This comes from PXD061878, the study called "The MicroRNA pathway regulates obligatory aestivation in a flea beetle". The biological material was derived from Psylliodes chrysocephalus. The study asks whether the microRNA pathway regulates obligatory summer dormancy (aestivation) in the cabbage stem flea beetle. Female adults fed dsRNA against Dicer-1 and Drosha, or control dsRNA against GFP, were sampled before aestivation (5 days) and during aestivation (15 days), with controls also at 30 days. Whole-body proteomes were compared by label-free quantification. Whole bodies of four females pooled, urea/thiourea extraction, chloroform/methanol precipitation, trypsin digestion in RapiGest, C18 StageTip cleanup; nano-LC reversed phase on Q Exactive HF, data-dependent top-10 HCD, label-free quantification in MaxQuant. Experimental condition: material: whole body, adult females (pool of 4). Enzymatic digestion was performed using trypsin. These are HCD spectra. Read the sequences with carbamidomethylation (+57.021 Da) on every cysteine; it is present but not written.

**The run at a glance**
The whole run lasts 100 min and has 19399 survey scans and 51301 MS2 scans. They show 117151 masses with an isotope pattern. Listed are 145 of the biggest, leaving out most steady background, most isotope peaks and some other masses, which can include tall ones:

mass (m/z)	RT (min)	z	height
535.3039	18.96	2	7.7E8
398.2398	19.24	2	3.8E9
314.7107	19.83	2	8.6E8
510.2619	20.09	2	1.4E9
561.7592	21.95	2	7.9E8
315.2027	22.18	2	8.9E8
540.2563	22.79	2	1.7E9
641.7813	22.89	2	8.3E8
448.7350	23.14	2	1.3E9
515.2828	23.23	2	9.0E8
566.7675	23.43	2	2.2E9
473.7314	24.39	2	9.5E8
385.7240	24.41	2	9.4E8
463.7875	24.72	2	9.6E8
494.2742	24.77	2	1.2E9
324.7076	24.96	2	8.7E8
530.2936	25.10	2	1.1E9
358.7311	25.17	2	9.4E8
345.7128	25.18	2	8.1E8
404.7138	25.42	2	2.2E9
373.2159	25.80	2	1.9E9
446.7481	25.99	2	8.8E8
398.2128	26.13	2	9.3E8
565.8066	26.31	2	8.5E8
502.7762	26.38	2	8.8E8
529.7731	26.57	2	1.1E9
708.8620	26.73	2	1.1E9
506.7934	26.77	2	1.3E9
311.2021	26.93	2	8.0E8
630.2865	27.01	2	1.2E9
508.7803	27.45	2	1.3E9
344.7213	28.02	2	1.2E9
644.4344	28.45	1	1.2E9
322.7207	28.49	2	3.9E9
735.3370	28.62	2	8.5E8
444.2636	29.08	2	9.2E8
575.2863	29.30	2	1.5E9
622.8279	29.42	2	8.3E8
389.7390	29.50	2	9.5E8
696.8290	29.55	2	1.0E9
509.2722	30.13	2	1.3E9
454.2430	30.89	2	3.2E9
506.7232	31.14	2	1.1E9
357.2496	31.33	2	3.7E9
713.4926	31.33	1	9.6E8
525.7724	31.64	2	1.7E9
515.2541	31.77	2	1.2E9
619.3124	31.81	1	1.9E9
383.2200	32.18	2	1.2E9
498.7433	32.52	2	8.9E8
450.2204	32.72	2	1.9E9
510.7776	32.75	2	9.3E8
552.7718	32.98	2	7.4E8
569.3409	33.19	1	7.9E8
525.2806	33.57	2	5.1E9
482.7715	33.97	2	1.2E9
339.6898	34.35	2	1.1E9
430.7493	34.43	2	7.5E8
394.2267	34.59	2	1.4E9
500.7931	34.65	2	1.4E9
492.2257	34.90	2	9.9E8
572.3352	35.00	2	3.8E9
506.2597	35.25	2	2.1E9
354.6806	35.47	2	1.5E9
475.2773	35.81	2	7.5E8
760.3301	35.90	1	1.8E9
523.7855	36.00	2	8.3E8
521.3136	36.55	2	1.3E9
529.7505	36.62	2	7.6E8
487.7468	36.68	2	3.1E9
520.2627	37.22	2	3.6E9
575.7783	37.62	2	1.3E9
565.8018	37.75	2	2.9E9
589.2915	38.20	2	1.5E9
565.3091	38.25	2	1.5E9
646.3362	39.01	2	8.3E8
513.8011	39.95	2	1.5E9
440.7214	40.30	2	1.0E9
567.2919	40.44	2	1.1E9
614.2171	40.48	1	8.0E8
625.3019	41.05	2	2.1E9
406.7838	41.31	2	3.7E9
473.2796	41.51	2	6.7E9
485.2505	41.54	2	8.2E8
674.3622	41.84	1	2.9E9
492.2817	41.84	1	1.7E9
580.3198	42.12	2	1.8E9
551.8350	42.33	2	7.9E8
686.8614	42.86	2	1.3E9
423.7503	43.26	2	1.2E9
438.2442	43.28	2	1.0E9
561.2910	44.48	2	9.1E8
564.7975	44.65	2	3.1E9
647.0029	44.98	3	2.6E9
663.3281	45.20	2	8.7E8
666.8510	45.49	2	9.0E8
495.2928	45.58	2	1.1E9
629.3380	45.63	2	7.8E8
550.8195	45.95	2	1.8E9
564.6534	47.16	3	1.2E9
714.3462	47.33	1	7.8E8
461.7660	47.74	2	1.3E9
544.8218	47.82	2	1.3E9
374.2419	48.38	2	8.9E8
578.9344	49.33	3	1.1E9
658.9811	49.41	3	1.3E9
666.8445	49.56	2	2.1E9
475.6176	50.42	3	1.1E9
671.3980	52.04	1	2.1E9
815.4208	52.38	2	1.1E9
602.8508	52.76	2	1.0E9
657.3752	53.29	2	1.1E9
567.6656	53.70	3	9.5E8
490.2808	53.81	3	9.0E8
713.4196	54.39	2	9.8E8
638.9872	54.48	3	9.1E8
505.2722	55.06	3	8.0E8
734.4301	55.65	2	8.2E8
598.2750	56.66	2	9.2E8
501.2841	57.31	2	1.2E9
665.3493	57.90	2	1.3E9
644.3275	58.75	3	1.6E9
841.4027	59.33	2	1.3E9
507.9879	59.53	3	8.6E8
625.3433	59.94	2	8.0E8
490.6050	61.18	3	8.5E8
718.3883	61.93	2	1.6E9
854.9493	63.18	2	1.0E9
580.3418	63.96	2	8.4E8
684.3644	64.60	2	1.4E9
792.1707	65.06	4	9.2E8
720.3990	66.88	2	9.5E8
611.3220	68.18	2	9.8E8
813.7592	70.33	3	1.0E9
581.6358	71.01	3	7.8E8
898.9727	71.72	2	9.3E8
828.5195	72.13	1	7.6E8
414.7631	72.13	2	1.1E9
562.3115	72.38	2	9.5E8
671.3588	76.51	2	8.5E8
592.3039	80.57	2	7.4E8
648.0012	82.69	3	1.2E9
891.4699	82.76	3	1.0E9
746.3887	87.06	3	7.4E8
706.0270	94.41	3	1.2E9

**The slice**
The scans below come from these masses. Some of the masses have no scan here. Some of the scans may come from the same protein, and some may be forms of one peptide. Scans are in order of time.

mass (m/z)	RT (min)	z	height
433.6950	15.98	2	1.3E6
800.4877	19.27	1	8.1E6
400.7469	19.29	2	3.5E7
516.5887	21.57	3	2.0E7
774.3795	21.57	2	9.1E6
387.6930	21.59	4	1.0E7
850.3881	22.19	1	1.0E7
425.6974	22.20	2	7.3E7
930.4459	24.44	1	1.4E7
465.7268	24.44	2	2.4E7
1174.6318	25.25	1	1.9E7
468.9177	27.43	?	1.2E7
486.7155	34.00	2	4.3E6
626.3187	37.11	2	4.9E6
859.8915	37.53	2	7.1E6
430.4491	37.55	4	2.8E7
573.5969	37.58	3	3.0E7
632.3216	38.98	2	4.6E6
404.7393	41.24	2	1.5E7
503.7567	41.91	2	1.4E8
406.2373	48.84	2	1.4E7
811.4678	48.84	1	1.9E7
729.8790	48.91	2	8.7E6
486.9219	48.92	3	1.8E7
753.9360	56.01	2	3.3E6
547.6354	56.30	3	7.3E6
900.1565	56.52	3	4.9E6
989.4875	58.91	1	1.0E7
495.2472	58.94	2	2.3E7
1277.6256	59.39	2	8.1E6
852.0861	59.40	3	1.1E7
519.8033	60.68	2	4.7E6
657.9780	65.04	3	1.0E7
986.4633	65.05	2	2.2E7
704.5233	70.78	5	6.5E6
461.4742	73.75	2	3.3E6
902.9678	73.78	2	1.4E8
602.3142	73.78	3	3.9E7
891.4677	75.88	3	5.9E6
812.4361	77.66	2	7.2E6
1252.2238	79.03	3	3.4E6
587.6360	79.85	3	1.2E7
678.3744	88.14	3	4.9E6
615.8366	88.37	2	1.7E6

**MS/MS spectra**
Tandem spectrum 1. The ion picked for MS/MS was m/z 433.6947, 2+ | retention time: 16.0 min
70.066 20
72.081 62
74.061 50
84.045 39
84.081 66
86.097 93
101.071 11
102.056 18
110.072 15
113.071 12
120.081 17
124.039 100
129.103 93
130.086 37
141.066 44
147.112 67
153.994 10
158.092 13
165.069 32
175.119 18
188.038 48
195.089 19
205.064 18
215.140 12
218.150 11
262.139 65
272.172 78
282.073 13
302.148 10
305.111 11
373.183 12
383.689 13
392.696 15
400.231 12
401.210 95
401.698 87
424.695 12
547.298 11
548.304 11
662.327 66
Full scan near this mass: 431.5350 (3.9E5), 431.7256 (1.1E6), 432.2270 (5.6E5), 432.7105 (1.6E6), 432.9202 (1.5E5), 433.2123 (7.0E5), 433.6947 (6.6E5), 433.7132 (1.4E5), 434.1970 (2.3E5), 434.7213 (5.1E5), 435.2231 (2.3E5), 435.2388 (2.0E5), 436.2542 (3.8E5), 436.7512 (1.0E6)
Marked peaks:
175.119  y1
272.172  y2
400.231  y3
547.298  y4
662.327  y5
205.064  b2
158.092  y1-NH3
141.066  b2-CH4SO
401.698  prec-CH4SO++
70.066  P immonium
84.045  Q-NH3 immonium
101.071  Q immonium
120.081  F immonium
Match: GM[Oxidation]DFQPR
Match confidence: 99%
Source protein: Tyrosinase copper-binding domain-containing protein (PSYICH_LOCUS2862, A0A9P0CNQ5)

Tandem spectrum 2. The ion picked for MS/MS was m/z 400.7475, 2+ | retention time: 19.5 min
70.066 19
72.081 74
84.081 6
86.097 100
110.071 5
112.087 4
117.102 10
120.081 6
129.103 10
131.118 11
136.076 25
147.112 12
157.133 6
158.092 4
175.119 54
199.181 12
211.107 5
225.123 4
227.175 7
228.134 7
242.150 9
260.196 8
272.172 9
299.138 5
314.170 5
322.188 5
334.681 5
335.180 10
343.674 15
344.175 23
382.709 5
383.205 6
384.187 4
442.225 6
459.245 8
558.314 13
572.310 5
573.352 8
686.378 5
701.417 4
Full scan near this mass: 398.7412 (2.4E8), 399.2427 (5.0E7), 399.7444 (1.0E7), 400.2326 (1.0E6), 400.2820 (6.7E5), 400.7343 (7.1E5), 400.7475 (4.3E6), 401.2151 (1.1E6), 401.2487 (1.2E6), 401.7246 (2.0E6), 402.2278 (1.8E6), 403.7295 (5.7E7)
Marked peaks:
147.112  y1
260.196  y2
573.352  y5
701.417  y6
228.134  b2
442.225  b4
129.103  y1-H2O
211.107  b2-NH3
314.170  int DVV
72.081  V immonium
84.081  K-NH3 immonium
86.097  L/I immonium
Match: VQDVVIK
Match confidence: 95%
Source protein: Tyrosinase copper-binding domain-containing protein (PSYICH_LOCUS2862, A0A9P0CNQ5)

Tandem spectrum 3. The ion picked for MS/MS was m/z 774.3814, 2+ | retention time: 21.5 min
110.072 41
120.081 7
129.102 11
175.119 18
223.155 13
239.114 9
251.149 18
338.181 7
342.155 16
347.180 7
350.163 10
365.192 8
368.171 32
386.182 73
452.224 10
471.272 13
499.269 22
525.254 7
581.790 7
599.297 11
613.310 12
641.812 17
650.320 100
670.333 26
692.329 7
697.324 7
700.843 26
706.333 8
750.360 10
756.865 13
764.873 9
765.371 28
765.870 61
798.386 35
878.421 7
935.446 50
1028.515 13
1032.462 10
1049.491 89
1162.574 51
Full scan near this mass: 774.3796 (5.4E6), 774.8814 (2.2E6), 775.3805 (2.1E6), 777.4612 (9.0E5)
Marked peaks:
175.119  y1
338.181  y2
452.224  y3
599.297  y4
670.333  y5
798.386  y6
935.446  y7
1049.491  y8
525.254  y8++
1162.574  y9
581.790  y9++
650.320  y10++
700.843  y11++
386.182  b3
499.269  b4
613.310  b5
750.360  b6
878.421  b7
1032.462  y8-NH3
641.812  y10-NH3++
692.329  y11-NH3++
368.171  b3-H2O
471.272  a4
765.371  prec-H2O++
765.870  prec-NH3++
223.155  int HL-CO
239.114  int TH
251.149  int HL
365.192  int HLN
110.072  H immonium
120.081  F immonium
Match: FTHLNHQAFNYR
Match confidence: 99%
Source protein: Tyrosinase copper-binding domain-containing protein (PSYICH_LOCUS2862, A0A9P0CNQ5)

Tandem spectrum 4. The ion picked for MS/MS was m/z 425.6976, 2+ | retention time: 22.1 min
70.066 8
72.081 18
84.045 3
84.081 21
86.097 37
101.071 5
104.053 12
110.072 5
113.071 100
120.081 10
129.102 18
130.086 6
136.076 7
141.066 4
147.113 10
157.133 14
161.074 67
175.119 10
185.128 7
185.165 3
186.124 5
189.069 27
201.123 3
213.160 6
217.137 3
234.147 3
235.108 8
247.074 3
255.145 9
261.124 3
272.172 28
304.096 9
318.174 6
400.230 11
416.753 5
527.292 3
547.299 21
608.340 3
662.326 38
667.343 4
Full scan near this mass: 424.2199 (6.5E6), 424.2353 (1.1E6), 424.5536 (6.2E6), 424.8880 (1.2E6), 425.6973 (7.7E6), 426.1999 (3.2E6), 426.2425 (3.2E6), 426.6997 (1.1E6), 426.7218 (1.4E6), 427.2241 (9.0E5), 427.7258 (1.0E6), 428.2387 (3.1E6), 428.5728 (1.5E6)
Against scan 1, this peptide measures about 15.99 Da lighter. The peaks in common include scan 1's y1, y2, y3, y4 and y5. Shifted by that mass: scan 1's b2 to 189.069.
Marked peaks:
175.119  y1
272.172  y2
400.230  y3
547.299  y4
662.326  y5
189.069  b2
304.096  b3
255.145  y2-NH3
161.074  a2
247.074  int MD
70.066  P immonium
84.045  Q-NH3 immonium
101.071  Q immonium
104.053  M immonium
120.081  F immonium
Match: GMDFQPR
Match confidence: 99%
Source protein: Tyrosinase copper-binding domain-containing protein (PSYICH_LOCUS2862, A0A9P0CNQ5)

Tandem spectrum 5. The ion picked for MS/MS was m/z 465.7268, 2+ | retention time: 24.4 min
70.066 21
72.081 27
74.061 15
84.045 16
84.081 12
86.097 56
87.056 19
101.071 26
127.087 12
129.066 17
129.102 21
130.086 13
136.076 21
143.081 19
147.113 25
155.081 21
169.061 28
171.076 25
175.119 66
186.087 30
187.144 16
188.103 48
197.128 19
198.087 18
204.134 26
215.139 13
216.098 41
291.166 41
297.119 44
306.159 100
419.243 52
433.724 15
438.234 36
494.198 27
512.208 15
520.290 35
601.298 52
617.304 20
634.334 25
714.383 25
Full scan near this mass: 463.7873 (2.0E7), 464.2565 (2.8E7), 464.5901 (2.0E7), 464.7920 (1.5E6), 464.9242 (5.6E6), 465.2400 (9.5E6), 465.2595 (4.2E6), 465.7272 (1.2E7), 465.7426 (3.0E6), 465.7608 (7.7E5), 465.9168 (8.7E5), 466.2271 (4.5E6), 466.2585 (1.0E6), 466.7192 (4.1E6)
Marked peaks:
175.119  y1
306.159  y2
419.243  y3
520.290  y4
634.334  y5
169.061  b2
297.119  b3
512.208  b5
617.304  y5-NH3
494.198  b5-H2O
84.045  a1
186.087  int GQ
187.144  int TI-CO
188.103  int NT-CO
197.128  int TI-H2O
198.087  int NT-H2O
215.139  int TI
216.098  int NT
74.061  T immonium
86.097  L/I immonium
87.056  N immonium
101.071  Q immonium
Match: [Gln->pyro-Glu]-QGQNTIMR
Match confidence: 99%
Source protein: Tyrosinase copper-binding domain-containing protein (PSYICH_LOCUS2862, A0A9P0CNQ5)

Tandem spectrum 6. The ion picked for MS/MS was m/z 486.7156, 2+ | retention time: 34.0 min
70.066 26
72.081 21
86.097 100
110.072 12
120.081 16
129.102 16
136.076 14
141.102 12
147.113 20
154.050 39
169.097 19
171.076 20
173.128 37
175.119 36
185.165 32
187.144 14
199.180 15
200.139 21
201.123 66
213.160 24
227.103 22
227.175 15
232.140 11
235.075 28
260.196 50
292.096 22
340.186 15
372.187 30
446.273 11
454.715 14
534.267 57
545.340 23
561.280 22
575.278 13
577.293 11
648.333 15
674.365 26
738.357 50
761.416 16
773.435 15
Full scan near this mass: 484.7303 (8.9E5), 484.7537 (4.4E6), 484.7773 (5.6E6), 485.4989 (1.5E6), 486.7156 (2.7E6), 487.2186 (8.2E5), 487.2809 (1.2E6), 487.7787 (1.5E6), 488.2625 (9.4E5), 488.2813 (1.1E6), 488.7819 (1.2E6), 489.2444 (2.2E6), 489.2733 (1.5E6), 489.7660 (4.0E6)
Marked peaks:
175.119  y1
534.267  y4
738.357  y6
235.075  b2
292.096  b3
171.076  b2-CH4SO
454.715  prec-CH4SO++
70.066  P immonium
120.081  F immonium
Match: SM[Oxidation]GFPFDR
Match confidence: 99%
Source protein: Tyrosinase copper-binding domain-containing protein (PSYICH_LOCUS2862, A0A9P0CNQ5)

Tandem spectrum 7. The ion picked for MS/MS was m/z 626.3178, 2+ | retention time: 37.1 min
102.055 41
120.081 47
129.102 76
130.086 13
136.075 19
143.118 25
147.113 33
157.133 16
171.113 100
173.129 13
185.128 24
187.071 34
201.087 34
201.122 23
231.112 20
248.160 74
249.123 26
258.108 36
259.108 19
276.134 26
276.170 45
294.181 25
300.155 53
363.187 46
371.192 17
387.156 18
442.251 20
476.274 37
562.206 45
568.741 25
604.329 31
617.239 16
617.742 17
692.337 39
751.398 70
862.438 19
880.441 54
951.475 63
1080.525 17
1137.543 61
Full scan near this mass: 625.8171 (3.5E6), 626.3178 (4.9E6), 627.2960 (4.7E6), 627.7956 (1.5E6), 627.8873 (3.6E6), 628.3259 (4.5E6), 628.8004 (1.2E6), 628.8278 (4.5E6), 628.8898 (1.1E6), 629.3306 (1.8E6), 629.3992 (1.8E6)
Marked peaks:
147.113  y1
604.329  y5
751.398  y6
880.441  y7
258.108  b2
371.192  b3
129.102  y1-H2O
130.086  y1-NH3
862.438  y7-H2O
102.055  a1
120.081  F immonium
Match: EQLEFEEAKK via the M+1 peak
Match confidence: 99%
Source protein: Targeting protein for Xklp2 (PSYICH_LOCUS3392, A0A9P0CGT9)

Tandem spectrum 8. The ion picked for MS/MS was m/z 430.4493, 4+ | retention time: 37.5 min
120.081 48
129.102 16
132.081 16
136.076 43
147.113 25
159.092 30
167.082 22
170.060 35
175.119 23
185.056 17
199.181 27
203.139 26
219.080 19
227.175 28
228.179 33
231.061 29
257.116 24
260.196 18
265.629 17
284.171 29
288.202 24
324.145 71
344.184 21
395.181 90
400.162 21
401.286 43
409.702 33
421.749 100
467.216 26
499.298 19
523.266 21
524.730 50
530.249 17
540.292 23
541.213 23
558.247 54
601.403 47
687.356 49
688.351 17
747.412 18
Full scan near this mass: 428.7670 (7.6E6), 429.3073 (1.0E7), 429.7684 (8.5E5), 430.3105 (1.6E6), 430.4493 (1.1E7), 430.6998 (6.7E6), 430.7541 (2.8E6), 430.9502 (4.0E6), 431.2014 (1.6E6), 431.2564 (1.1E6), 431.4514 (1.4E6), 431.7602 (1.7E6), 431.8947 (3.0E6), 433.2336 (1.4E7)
Marked peaks:
147.113  y1
284.171  y2
540.292  y4
687.356  y5
344.184  y5++
409.702  y6++
467.216  y7++
524.730  y8++
324.145  b2
395.181  b3
558.247  b4
129.102  y1-H2O
523.266  y4-NH3
530.249  a4
231.061  int DD
120.081  F immonium
136.076  Y immonium
159.092  W immonium
Match: WHAYIDDMFQQHK
Match confidence: 99%
Source protein: Tyrosinase copper-binding domain-containing protein (PSYICH_LOCUS2862, A0A9P0CNQ5)

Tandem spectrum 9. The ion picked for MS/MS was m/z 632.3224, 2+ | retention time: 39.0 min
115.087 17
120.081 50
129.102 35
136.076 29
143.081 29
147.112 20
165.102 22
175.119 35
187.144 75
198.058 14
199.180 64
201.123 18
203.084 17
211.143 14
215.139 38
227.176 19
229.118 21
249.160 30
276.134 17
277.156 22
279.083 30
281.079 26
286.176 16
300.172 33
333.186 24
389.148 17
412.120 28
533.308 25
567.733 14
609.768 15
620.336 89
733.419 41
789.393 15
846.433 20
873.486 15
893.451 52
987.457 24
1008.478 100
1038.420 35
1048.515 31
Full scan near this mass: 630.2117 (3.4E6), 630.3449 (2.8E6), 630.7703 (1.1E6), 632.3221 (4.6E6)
Marked peaks:
175.119  y1
333.186  y3
533.308  y5
620.336  y6
733.419  y7
893.451  y8
1008.478  y9
143.081  b2
115.087  a2
389.148  int IDC
Match: AAIDCLSSLSAR
Match confidence: 99%
Source protein: Uncharacterized protein (PSYICH_LOCUS1504, A0A9P0G6T6)

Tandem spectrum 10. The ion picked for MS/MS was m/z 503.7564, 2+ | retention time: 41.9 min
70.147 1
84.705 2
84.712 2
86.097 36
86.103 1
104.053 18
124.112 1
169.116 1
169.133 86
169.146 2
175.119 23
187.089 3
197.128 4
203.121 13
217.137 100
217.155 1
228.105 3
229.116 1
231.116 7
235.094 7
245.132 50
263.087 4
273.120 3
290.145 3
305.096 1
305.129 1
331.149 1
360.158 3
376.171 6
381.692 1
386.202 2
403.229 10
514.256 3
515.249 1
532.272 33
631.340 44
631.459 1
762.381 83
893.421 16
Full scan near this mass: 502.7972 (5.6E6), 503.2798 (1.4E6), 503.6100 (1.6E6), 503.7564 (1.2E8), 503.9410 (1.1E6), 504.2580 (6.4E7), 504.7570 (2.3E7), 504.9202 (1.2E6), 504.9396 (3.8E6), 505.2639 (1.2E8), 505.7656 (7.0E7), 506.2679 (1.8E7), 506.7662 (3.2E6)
Marked peaks:
175.119  y1
290.145  y2
403.229  y3
532.272  y4
631.340  y5
762.381  y6
381.692  y6++
893.421  y7
245.132  b2
376.171  b3
273.120  y2-NH3
386.202  y3-NH3
515.249  y4-NH3
217.137  a2
203.121  int MV-CO
229.116  int VE
231.116  int MV
235.094  int MM-CO
263.087  int MM
360.158  int MVE
86.097  L/I immonium
104.053  M immonium
Match: LMMVELDR
Match confidence: 99%
Source protein: Tyrosinase copper-binding domain-containing protein (PSYICH_LOCUS2862, A0A9P0CNQ5)

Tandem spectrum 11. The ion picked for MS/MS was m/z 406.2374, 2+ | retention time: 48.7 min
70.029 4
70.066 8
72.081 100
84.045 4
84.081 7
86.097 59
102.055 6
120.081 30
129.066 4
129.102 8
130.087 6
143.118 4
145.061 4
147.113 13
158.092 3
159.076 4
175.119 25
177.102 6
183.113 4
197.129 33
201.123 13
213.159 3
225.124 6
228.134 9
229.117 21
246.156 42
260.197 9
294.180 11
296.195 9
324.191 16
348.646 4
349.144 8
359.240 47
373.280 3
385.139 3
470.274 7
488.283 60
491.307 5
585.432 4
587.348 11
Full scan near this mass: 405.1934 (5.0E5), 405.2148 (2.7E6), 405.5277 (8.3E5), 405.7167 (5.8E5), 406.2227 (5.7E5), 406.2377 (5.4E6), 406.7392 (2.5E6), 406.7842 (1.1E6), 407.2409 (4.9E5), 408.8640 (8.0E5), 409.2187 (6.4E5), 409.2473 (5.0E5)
Marked peaks:
175.119  y1
246.156  y2
359.240  y3
488.283  y4
587.348  y5
294.180  y5++
225.124  b2
324.191  b3
158.092  y1-NH3
470.274  y4-H2O
84.045  a1
197.129  a2
296.195  a3
201.123  int VE-CO
213.159  int IV
229.117  int VE
72.081  V immonium
86.097  L/I immonium
102.055  E immonium
Match: [Gln->pyro-Glu]-QIVEIAR
Match confidence: 99%
Source protein: Proteasome subunit alpha type (PSYICH_LOCUS2210, A0A9P0CDY8)

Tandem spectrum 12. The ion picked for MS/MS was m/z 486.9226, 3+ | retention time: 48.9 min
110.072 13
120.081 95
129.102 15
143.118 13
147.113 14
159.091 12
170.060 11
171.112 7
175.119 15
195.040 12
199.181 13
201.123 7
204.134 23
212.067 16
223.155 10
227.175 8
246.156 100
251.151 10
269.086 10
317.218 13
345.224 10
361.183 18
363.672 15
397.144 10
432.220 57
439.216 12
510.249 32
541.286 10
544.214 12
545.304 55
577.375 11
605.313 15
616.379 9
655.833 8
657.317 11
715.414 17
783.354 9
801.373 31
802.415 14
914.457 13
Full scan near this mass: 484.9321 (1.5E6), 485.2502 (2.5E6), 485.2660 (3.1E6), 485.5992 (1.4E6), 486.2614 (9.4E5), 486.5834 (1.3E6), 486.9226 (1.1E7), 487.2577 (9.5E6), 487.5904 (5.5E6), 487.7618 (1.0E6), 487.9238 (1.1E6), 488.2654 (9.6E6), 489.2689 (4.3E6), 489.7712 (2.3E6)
Marked peaks:
175.119  y1
246.156  y2
361.183  y3
432.220  y4
545.304  y5
715.414  y7
251.151  b2
439.216  b4
510.249  b5
657.317  b6
801.373  b8
914.457  b9
363.672  b7-H2O++
783.354  b8-H2O
223.155  a2
143.118  int IG-CO
171.112  int IG
199.181  int LI-CO
227.175  int LI
110.072  H immonium
120.081  F immonium
Match: HIGMAFSGLIADAR
Match confidence: 99%
Source protein: Proteasome subunit alpha type (PSYICH_LOCUS2210, A0A9P0CDY8)

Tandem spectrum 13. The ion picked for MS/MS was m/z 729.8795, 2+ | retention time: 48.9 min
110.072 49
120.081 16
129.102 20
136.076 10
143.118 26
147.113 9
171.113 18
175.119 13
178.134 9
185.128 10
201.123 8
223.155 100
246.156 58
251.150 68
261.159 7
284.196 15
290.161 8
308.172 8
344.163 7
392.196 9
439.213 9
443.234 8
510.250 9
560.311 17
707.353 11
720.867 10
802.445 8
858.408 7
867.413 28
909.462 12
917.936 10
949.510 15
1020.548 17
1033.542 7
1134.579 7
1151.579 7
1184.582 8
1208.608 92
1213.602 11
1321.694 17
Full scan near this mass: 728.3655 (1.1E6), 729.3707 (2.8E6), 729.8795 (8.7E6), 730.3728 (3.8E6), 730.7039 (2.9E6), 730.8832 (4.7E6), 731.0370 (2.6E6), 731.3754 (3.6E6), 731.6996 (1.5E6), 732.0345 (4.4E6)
Same neutral mass as scan 12, in a different charge state and at about the same time. Shared peaks include that scan's b2, b4, b5, y1 and y2.
Marked peaks:
175.119  y1
246.156  y2
802.445  y8
949.510  y9
1020.548  y10
1151.579  y11
1208.608  y12
1321.694  y13
251.150  b2
308.172  b3
439.213  b4
510.250  b5
1213.602  b12
290.161  b3-H2O
223.155  a2
143.118  int IG-CO
171.113  int IG
185.128  int IA
284.196  int GLI
110.072  H immonium
120.081  F immonium
Match: HIGMAFSGLIADAR
Match confidence: 99%
Source protein: Proteasome subunit alpha type (PSYICH_LOCUS2210, A0A9P0CDY8)

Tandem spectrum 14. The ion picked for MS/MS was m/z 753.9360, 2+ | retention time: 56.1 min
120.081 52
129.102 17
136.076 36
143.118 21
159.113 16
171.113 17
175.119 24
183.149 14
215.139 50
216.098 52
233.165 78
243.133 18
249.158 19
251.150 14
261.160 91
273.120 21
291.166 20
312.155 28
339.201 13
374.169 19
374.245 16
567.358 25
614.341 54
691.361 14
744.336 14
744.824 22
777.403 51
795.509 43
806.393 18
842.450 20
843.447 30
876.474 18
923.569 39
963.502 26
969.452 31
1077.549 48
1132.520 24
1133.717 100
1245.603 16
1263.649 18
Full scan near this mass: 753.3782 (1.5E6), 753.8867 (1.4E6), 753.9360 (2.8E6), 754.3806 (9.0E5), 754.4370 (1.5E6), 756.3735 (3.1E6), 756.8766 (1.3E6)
Marked peaks:
175.119  y1
795.509  y7
923.569  y9
1133.717  y11
567.358  y11++
216.098  b2
273.120  b3
374.169  b4
339.201  int PLGA
Match: SQGTPLGAPLILSPR
Match confidence: 90%
Source protein: K Homology domain-containing protein (PSYICH_LOCUS8417, A0A9P0GEJ7)

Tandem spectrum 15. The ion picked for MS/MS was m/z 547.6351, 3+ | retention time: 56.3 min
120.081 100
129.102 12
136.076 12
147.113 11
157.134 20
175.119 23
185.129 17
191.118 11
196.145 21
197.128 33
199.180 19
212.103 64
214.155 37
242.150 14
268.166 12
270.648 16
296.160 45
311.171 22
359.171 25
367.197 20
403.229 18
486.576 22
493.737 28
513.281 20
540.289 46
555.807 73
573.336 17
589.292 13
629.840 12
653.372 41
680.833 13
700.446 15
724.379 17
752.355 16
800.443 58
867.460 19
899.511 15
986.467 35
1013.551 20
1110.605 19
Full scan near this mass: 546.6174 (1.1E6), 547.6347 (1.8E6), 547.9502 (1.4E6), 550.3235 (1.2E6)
Marked peaks:
175.119  y1
403.229  y3
540.289  y4
270.648  y4++
653.372  y5
800.443  y6
899.511  y7
1013.551  y8
1110.605  y9
555.807  y9++
242.150  b2
296.160  b3-NH3
367.197  b4-NH3
513.281  b5-H2O
724.379  b7-H2O
214.155  a2
157.134  int LA-CO
185.129  int LA
212.103  int PN
311.171  int PNV
359.171  int FPN
120.081  F immonium
Match: QLAAFPNVFIHVER
Match confidence: 99%
Source protein: K Homology domain-containing protein (PSYICH_LOCUS8417, A0A9P0GEJ7)

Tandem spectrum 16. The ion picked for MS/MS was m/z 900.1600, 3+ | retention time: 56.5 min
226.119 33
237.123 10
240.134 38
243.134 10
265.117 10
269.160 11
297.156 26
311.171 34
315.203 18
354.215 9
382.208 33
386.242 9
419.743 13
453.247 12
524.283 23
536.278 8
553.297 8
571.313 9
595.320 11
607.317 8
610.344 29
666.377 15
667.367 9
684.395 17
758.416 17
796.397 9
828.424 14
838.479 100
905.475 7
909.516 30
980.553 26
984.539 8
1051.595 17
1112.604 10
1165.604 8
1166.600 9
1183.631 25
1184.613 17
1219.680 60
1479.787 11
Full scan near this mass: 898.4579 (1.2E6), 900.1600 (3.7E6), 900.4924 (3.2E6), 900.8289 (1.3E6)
Marked peaks:
315.203  y3
386.242  y4
838.479  y10
419.743  y10++
909.516  y11
980.553  y12
1051.595  y13
1219.680  y15
610.344  y15++
758.416  y19++
243.134  b2
571.313  b5
684.395  b6
984.539  b10
1112.604  b12
1183.631  b13
1479.787  b17
553.297  b5-H2O
666.377  b6-H2O
667.367  b6-NH3
1166.600  b13-NH3
226.119  int PAG
240.134  int AAP
297.156  int GAAP
311.171  int AAPA
382.208  int PAAAA
453.247  int PAAAAA
Match: ELITNIGSGVGAAPAGAPAAAAPAAAAAAPAK
Match confidence: 90%
Source protein: Large ribosomal subunit protein P1 (PSYICH_LOCUS11176, A0A9P0D725)

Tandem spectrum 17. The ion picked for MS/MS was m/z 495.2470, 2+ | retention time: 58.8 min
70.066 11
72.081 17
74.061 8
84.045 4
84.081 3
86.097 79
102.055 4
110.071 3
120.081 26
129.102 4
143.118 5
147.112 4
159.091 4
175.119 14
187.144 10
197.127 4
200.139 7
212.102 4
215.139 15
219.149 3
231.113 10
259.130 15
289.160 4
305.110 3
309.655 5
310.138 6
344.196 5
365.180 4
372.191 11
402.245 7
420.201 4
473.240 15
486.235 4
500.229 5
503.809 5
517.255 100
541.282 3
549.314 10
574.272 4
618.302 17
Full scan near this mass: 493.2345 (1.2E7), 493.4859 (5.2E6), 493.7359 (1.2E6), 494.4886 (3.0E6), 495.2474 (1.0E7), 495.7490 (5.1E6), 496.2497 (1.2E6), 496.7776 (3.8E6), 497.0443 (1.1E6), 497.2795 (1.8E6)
Marked peaks:
175.119  y1
420.201  y3
517.255  y4
259.130  y4++
618.302  y5
309.655  y5++
372.191  b3
473.240  b4
500.229  y4-NH3
84.045  a1
231.113  a2
344.196  a3
187.144  int LT-CO
197.127  int LT-H2O
212.102  int PN
215.139  int LT
70.066  P immonium
74.061  T immonium
86.097  L/I immonium
120.081  F immonium
Match: [Gln->pyro-Glu]-QFLTPNMR
Match confidence: 95%
Source protein: Tyrosinase copper-binding domain-containing protein (PSYICH_LOCUS2862, A0A9P0CNQ5)

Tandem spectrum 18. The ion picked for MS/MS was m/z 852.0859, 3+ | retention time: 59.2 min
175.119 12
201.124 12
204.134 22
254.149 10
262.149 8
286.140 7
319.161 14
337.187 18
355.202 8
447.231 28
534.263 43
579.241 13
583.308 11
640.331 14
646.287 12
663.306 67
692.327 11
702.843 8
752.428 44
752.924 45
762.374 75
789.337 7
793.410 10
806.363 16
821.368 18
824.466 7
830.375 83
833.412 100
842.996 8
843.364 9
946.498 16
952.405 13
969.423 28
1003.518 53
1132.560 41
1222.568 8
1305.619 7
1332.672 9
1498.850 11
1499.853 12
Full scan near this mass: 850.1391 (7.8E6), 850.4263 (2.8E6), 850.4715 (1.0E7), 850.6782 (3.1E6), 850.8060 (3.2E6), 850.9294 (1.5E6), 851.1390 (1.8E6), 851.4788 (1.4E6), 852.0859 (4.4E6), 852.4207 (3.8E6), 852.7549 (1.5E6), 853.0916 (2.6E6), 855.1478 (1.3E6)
Marked peaks:
175.119  y1
262.149  y2
447.231  y4
534.263  y5
663.306  y6
762.374  y7
833.412  y8
946.498  y9
1003.518  y10
1132.560  y11
1332.672  y13
793.410  y16++
579.241  b5
692.327  b6
806.363  b7
969.423  b8
1222.568  b11
789.337  b7-NH3
952.405  b8-NH3
1305.619  b12-H2O
201.124  int VT
254.149  int PGV
286.140  int VEG
583.308  int PGVTVE
Match: YSEAQLNYPGVTVEGIAVESGQSR
Match confidence: 99%
Source protein: Tyrosinase copper-binding domain-containing protein (PSYICH_LOCUS2862, A0A9P0CNQ5)

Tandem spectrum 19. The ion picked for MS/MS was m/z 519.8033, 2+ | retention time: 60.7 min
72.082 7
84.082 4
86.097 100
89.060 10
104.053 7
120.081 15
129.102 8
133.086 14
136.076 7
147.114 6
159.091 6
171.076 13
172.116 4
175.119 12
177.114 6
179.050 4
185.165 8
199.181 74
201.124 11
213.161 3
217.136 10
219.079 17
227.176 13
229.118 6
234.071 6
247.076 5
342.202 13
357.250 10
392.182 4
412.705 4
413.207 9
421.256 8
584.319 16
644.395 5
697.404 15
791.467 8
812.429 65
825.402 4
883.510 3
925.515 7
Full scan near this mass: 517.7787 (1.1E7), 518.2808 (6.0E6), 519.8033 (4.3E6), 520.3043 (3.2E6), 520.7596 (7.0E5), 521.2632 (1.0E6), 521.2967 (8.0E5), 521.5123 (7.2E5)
Marked peaks:
175.119  y1
421.256  y3
584.319  y4
697.404  y5
812.429  y6
925.515  y7
227.176  b2
342.202  b3
199.181  a2
201.124  int ID-CO
229.118  int ID
392.182  int DLY
72.082  V immonium
86.097  L/I immonium
120.081  F immonium
136.076  Y immonium
Match: LIDLYFVR
Match confidence: 99%
Source protein: Trafficking protein particle complex subunit 5 (PSYICH_LOCUS6954, A0A9P0CT50)

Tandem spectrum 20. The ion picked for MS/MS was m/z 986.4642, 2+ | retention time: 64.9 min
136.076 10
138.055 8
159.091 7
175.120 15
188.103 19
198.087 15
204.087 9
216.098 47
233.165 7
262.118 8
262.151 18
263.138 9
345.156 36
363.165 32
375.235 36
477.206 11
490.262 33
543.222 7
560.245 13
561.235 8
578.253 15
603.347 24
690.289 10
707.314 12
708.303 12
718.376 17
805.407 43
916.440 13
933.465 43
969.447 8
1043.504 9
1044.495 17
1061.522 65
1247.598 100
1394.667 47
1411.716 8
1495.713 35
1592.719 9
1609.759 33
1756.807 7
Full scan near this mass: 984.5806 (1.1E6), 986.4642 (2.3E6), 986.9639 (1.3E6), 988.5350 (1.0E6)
Marked peaks:
175.120  y1
262.151  y2
375.235  y3
490.262  y4
603.347  y5
718.376  y6
805.407  y7
933.465  y8
1061.522  y9
1247.598  y10
1394.667  y11
1495.713  y12
1609.759  y13
1756.807  y14
216.098  b2
363.165  b3
477.206  b4
578.253  b5
916.440  y8-NH3
1043.504  y9-H2O
1044.495  y9-NH3
1592.719  y13-NH3
198.087  b2-H2O
345.156  b3-H2O
560.245  b5-H2O
561.235  b5-NH3
707.314  b6-H2O
708.303  b6-NH3
188.103  a2
262.118  int FN
159.091  W immonium
Match: NTFNTFWQQSDIDLSR
Match confidence: 99%
Source protein: Tyrosinase copper-binding domain-containing protein (PSYICH_LOCUS2862, A0A9P0CNQ5)

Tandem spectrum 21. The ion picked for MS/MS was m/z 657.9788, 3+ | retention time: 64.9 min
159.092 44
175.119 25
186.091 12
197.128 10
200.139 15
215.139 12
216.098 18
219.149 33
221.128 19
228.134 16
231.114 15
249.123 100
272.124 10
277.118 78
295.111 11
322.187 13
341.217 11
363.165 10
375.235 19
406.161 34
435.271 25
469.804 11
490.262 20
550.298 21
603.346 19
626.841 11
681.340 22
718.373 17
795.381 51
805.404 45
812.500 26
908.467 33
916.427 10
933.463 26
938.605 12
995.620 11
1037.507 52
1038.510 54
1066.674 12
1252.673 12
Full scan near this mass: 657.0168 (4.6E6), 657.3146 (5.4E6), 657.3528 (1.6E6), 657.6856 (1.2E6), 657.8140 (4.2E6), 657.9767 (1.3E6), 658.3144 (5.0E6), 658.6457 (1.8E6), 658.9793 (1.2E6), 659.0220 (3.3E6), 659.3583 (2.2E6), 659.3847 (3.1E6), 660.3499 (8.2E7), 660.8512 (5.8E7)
The same neutral mass as scan 20, in a different charge state and at about the same time. Shared peaks include that scan's b3, y1, y3, y4, y5, y6, y7 and y8.
Marked peaks:
175.119  y1
375.235  y3
490.262  y4
603.346  y5
718.373  y6
805.404  y7
933.463  y8
216.098  b2
363.165  b3
159.092  W immonium
Match: NTFNTFWQQSDIDLSR
Match confidence: 99%
Source protein: Tyrosinase copper-binding domain-containing protein (PSYICH_LOCUS2862, A0A9P0CNQ5)
Looks chimeric with: FEELNMDLFR, 2+, precursor 657.31. Ions: b2 277.118, y2 322.187, b3 406.161, y3 435.271, y4 550.298, y5 681.340, y6 795.381, y7 908.467, y8 1037.507

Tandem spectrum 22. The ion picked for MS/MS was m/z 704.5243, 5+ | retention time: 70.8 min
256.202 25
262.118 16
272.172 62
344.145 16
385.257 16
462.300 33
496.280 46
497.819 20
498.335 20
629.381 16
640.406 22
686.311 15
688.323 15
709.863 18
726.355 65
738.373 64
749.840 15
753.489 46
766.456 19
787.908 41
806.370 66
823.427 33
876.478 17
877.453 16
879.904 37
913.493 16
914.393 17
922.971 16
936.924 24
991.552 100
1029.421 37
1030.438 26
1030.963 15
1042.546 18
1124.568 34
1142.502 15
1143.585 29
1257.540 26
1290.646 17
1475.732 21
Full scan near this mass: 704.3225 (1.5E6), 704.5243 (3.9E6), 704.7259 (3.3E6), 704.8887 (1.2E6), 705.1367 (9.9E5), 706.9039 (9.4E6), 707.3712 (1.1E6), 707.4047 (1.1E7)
Marked peaks:
272.172  y2
385.257  y3
498.335  y4
629.381  y5
991.552  y8
496.280  y8++
726.355  y12++
806.370  y13++
879.904  y14++
936.924  y15++
344.145  b3
688.323  b6
1142.502  b11
1257.540  b12
749.840  b15++
262.118  int FN
Match: DLDTSRPQGGDDLAGFNFCGCGWPQHMLIPR via the M+1 peak
Match confidence: 90%
Source protein: Tyrosinase copper-binding domain-containing protein (PSYICH_LOCUS2862, A0A9P0CNQ5)

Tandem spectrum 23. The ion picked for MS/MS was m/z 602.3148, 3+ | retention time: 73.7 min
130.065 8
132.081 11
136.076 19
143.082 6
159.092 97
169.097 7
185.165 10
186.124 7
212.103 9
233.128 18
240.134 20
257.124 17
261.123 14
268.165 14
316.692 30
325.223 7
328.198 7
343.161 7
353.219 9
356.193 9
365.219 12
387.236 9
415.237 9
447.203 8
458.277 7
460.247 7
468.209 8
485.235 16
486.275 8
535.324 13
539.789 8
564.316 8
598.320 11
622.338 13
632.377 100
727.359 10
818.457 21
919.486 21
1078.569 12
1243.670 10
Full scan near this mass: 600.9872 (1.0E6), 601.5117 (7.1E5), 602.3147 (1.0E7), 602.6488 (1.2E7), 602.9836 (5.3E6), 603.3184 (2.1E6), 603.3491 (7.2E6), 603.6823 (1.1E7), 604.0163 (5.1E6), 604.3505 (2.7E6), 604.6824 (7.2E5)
Marked peaks:
365.219  y3
535.324  y5
268.165  y5++
632.377  y6
316.692  y6++
818.457  y7
1078.569  y9
539.789  y9++
143.082  b2
257.124  b3
356.193  b4
485.235  b5
598.320  b6
727.359  b7
468.209  b5-NH3
328.198  a4
233.128  int PY-CO
261.123  int PY
343.161  int NVE
447.203  int PYW
486.275  int PGLFA
136.076  Y immonium
159.092  W immonium
Match: AANVEIEPYWPGLFAK
Match confidence: 99%
Source protein: Large ribosomal subunit protein P1 (PSYICH_LOCUS11176, A0A9P0D725)

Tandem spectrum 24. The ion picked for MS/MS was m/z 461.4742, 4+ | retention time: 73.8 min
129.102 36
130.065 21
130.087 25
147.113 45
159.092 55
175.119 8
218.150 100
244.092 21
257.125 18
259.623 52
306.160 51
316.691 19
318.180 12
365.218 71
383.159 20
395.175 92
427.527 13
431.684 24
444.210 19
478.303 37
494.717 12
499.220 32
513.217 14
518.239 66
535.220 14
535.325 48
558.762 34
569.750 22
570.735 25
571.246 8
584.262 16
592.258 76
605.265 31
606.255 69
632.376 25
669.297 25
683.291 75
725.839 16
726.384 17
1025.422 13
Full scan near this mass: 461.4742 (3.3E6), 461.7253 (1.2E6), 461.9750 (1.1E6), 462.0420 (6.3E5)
Against scan 23, this peptide measures about 37.95 Da heavier. Recurring here: scan 23's b3, y3, y5, y6 and y6++.
Marked peaks:
147.113  y1
218.150  y2
365.218  y3
478.303  y4
535.325  y5
632.376  y6
316.691  y6++
257.125  b3
1025.422  b9
129.102  y1-H2O
130.087  y1-NH3
318.180  int GLF
159.092  W immonium
Match: AANVEIEPYWPGLFAK with a calcium ion in place of two protons (+37.947 Da); the site is not settled
Match confidence: 90%
Source protein: Large ribosomal subunit protein P1 (PSYICH_LOCUS11176, A0A9P0D725)

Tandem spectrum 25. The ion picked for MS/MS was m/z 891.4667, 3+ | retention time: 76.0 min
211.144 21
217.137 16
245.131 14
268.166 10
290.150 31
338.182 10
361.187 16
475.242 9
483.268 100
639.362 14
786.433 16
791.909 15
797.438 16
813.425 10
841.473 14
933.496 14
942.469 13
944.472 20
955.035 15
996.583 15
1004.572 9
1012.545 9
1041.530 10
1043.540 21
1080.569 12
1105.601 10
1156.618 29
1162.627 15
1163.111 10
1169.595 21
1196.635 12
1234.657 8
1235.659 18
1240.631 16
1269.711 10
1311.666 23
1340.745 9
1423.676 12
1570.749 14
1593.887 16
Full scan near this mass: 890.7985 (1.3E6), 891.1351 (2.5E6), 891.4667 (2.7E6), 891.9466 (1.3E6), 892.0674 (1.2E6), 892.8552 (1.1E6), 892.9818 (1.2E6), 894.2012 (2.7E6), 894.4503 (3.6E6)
Marked peaks: no ion series assigned
Match: no peptide assigned

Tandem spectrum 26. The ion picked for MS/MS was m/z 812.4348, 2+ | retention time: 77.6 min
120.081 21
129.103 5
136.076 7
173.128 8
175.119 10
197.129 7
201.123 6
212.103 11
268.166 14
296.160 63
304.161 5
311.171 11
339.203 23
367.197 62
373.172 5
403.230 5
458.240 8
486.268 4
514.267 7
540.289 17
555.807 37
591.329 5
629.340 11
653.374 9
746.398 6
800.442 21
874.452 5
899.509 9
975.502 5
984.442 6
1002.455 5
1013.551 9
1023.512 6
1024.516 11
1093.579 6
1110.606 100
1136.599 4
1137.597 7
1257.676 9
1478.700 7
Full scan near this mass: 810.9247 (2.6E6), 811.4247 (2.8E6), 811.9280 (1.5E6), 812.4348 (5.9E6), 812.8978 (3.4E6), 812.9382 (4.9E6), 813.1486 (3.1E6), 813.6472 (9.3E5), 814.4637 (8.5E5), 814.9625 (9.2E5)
Compared with scan 15, this peptide measures about 17.03 Da lighter. Recurring here: scan 15's y3, y4, y5, y6, y7, y8, y9 and y9++.
Marked peaks:
175.119  y1
304.161  y2
403.230  y3
540.289  y4
653.374  y5
800.442  y6
899.509  y7
1013.551  y8
1110.606  y9
555.807  y9++
1257.676  y10
629.340  y10++
296.160  b3
367.197  b4
514.267  b5
1093.579  y9-NH3
197.129  a2
268.166  a3
339.203  a4
486.268  a5
212.103  int PN
311.171  int PNV
458.240  int FPNV
120.081  F immonium
Match: [Gln->pyro-Glu]-QLAAFPNVFIHVER
Match confidence: 99%
Source protein: K Homology domain-containing protein (PSYICH_LOCUS8417, A0A9P0GEJ7)

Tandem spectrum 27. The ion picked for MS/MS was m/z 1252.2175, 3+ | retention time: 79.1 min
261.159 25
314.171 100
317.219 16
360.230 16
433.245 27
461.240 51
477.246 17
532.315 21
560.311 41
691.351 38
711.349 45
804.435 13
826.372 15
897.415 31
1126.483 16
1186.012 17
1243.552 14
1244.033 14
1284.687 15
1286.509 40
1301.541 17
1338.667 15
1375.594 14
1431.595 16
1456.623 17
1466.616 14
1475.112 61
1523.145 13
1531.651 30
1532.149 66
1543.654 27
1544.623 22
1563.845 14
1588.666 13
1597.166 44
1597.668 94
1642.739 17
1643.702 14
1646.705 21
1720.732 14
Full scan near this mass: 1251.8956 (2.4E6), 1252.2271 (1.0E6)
Marked peaks:
317.219  y3
477.246  y4
711.349  y6
826.372  y7
897.415  y8
1126.483  y10
1286.509  y11
1456.623  y13
1543.654  y14
1642.739  y15
1186.012  y21++
1243.552  y22++
1431.595  y25++
1475.112  y26++
1531.651  y27++
1597.166  y28++
1646.705  y29++
314.171  b3
461.240  b4
560.311  b5
691.351  b6
804.435  b7
1466.616  y26-NH3++
1523.145  y27-NH3++
1588.666  y28-NH3++
433.245  a4
532.315  a5
261.159  int LF
360.230  int LFV
1532.149  y27++ M+1
1597.668  y28++ M+1
Match: AELFVMISNFDDDRVDQDVSGICNDADSFCGIK via the M+2 peak
Match confidence: 70%
Other contenders: AELFVMISN[Deamidated]FDDDRVDQDVSGICNDADSFCGIK via the M+1 peak, 20%; AELFVMISNFDDDRVDQ[Deamidated]DVSGICNDADSFCGIK via the M+1 peak, 10%
The 1 Da shift has two readings: isotope or deamidation.
Source protein: Tyrosinase copper-binding domain-containing protein (PSYICH_LOCUS2862, A0A9P0CNQ5)

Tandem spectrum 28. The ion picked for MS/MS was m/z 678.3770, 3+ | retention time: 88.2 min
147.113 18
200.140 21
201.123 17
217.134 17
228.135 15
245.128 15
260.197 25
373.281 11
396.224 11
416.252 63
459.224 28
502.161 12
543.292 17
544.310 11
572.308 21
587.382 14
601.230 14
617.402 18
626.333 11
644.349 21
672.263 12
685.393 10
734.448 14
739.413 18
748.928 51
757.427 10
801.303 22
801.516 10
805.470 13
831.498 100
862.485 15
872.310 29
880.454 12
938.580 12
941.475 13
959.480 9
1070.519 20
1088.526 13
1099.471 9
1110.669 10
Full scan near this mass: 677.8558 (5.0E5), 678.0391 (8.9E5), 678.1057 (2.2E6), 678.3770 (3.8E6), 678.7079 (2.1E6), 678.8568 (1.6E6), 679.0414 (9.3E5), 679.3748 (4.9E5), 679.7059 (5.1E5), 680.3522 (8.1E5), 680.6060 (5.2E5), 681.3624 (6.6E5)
Marked peaks: no ion series assigned
Match: unidentified

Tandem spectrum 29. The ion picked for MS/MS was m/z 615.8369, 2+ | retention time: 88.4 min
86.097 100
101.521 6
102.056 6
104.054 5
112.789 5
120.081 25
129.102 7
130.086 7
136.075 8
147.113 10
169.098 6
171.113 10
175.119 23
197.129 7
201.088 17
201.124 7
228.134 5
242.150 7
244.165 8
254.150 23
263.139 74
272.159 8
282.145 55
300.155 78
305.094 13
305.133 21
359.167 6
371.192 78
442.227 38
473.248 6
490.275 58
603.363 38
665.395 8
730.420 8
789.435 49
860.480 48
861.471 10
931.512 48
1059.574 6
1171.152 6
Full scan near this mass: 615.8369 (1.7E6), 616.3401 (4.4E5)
Marked peaks:
175.119  y1
490.275  y4
603.363  y5
789.435  y6
860.480  y7
931.512  y8
201.088  b2
300.155  b3
371.192  b4
442.227  b5
473.248  y4-NH3
282.145  b3-H2O
272.159  a3
171.113  int VA
242.150  int VAA
86.097  L/I immonium
120.081  F immonium
Match: [Acetyl]-ASVAAWLPFAR
Match confidence: 98%
Source protein: BTB domain-containing protein (PSYICH_LOCUS4548, A0A9P0GBA7)

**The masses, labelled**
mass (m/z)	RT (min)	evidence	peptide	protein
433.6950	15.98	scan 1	GM[Oxidation]DFQPR	Tyrosinase copper-binding domain-containing protein (A0A9P0CNQ5)
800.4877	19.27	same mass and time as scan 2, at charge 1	VQDVVIK	Tyrosinase copper-binding domain-containing protein (A0A9P0CNQ5)
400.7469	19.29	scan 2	VQDVVIK	Tyrosinase copper-binding domain-containing protein (A0A9P0CNQ5)
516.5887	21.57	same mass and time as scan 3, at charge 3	FTHLNHQAFNYR	Tyrosinase copper-binding domain-containing protein (A0A9P0CNQ5)
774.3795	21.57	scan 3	FTHLNHQAFNYR	Tyrosinase copper-binding domain-containing protein (A0A9P0CNQ5)
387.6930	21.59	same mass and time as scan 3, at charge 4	FTHLNHQAFNYR	Tyrosinase copper-binding domain-containing protein (A0A9P0CNQ5)
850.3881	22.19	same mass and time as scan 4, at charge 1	GMDFQPR	Tyrosinase copper-binding domain-containing protein (A0A9P0CNQ5)
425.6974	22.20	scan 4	GMDFQPR	Tyrosinase copper-binding domain-containing protein (A0A9P0CNQ5)
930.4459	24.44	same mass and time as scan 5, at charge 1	[Gln->pyro-Glu]-QGQNTIMR	Tyrosinase copper-binding domain-containing protein (A0A9P0CNQ5)
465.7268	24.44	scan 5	[Gln->pyro-Glu]-QGQNTIMR	Tyrosinase copper-binding domain-containing protein (A0A9P0CNQ5)
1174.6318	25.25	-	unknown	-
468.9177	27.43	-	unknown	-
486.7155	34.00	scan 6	SM[Oxidation]GFPFDR	Tyrosinase copper-binding domain-containing protein (A0A9P0CNQ5)
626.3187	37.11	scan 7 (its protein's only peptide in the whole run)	EQLEFEEAKK via the M+1 peak	Targeting protein for Xklp2 (A0A9P0CGT9) (rests on one peptide)
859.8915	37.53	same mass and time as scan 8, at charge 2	WHAYIDDMFQQHK	Tyrosinase copper-binding domain-containing protein (A0A9P0CNQ5)
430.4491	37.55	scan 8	WHAYIDDMFQQHK	Tyrosinase copper-binding domain-containing protein (A0A9P0CNQ5)
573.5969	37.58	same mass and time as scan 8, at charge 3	WHAYIDDMFQQHK	Tyrosinase copper-binding domain-containing protein (A0A9P0CNQ5)
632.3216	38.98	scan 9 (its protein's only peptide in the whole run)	AAIDCLSSLSAR	Uncharacterized protein (A0A9P0G6T6) (rests on one peptide)
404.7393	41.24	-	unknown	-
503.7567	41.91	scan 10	LMMVELDR	Tyrosinase copper-binding domain-containing protein (A0A9P0CNQ5)
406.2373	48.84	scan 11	[Gln->pyro-Glu]-QIVEIAR	Proteasome subunit alpha type (A0A9P0CDY8)
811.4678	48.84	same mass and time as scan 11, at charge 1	[Gln->pyro-Glu]-QIVEIAR	Proteasome subunit alpha type (A0A9P0CDY8)
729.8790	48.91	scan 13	HIGMAFSGLIADAR	Proteasome subunit alpha type (A0A9P0CDY8)
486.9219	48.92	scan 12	HIGMAFSGLIADAR	Proteasome subunit alpha type (A0A9P0CDY8)
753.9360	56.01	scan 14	SQGTPLGAPLILSPR	K Homology domain-containing protein (A0A9P0GEJ7)
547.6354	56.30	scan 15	QLAAFPNVFIHVER	K Homology domain-containing protein (A0A9P0GEJ7)
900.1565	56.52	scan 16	ELITNIGSGVGAAPAGAPAAAAPAAAAAAPAK	Large ribosomal subunit protein P1 (A0A9P0D725)
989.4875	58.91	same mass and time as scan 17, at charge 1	[Gln->pyro-Glu]-QFLTPNMR	Tyrosinase copper-binding domain-containing protein (A0A9P0CNQ5)
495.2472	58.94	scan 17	[Gln->pyro-Glu]-QFLTPNMR	Tyrosinase copper-binding domain-containing protein (A0A9P0CNQ5)
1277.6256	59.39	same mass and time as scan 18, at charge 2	YSEAQLNYPGVTVEGIAVESGQSR	Tyrosinase copper-binding domain-containing protein (A0A9P0CNQ5)
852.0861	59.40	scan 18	YSEAQLNYPGVTVEGIAVESGQSR	Tyrosinase copper-binding domain-containing protein (A0A9P0CNQ5)
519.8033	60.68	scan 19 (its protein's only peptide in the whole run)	LIDLYFVR	Trafficking protein particle complex subunit 5 (A0A9P0CT50) (rests on one peptide)
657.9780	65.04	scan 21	NTFNTFWQQSDIDLSR	Tyrosinase copper-binding domain-containing protein (A0A9P0CNQ5)
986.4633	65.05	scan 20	NTFNTFWQQSDIDLSR	Tyrosinase copper-binding domain-containing protein (A0A9P0CNQ5)
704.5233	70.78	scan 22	DLDTSRPQGGDDLAGFNFCGCGWPQHMLIPR via the M+1 peak	Tyrosinase copper-binding domain-containing protein (A0A9P0CNQ5)
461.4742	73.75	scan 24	AANVEIEPYWPGLFAK with a calcium ion in place of two protons (+37.947 Da); the site is not settled	Large ribosomal subunit protein P1 (A0A9P0D725)
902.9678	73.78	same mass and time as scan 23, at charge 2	AANVEIEPYWPGLFAK	Large ribosomal subunit protein P1 (A0A9P0D725)
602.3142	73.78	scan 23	AANVEIEPYWPGLFAK	Large ribosomal subunit protein P1 (A0A9P0D725)
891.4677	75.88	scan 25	unknown	-
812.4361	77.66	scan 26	[Gln->pyro-Glu]-QLAAFPNVFIHVER	K Homology domain-containing protein (A0A9P0GEJ7)
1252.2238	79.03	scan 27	AELFVMISNFDDDRVDQDVSGICNDADSFCGIK via the M+2 peak (uncertain)	Tyrosinase copper-binding domain-containing protein (A0A9P0CNQ5)
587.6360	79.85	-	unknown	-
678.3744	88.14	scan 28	unknown	-
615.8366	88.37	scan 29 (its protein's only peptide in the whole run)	[Acetyl]-ASVAAWLPFAR	BTB domain-containing protein (A0A9P0GBA7) (rests on one peptide)

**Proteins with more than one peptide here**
- Scans 1, 2, 3, 4, 5, 6, 8, 10, 17, 18, 20, 21, 22 and 27: 12 peptides of Tyrosinase copper-binding domain-containing protein (PSYICH_LOCUS2862, A0A9P0CNQ5). These scans cover residues 404-416, 422-468, 475-486, 522-529, 536-543, 560-590, 600-632, 641-648 and 659-673 of its 685 residues.
- Scans 11, 12 and 13: 2 peptides of Proteasome subunit alpha type (PSYICH_LOCUS2210, A0A9P0CDY8). These scans cover residues 73-93 of its 254 residues.
- Scans 14, 15 and 26: 2 peptides of K Homology domain-containing protein (PSYICH_LOCUS8417, A0A9P0GEJ7). These scans cover residues 25-38 and 244-258 of its 343 residues.
- Scans 16, 23 and 24: 2 peptides of Large ribosomal subunit protein P1 (PSYICH_LOCUS11176, A0A9P0D725). These scans cover residues 34-49 and 58-89 of its 111 residues.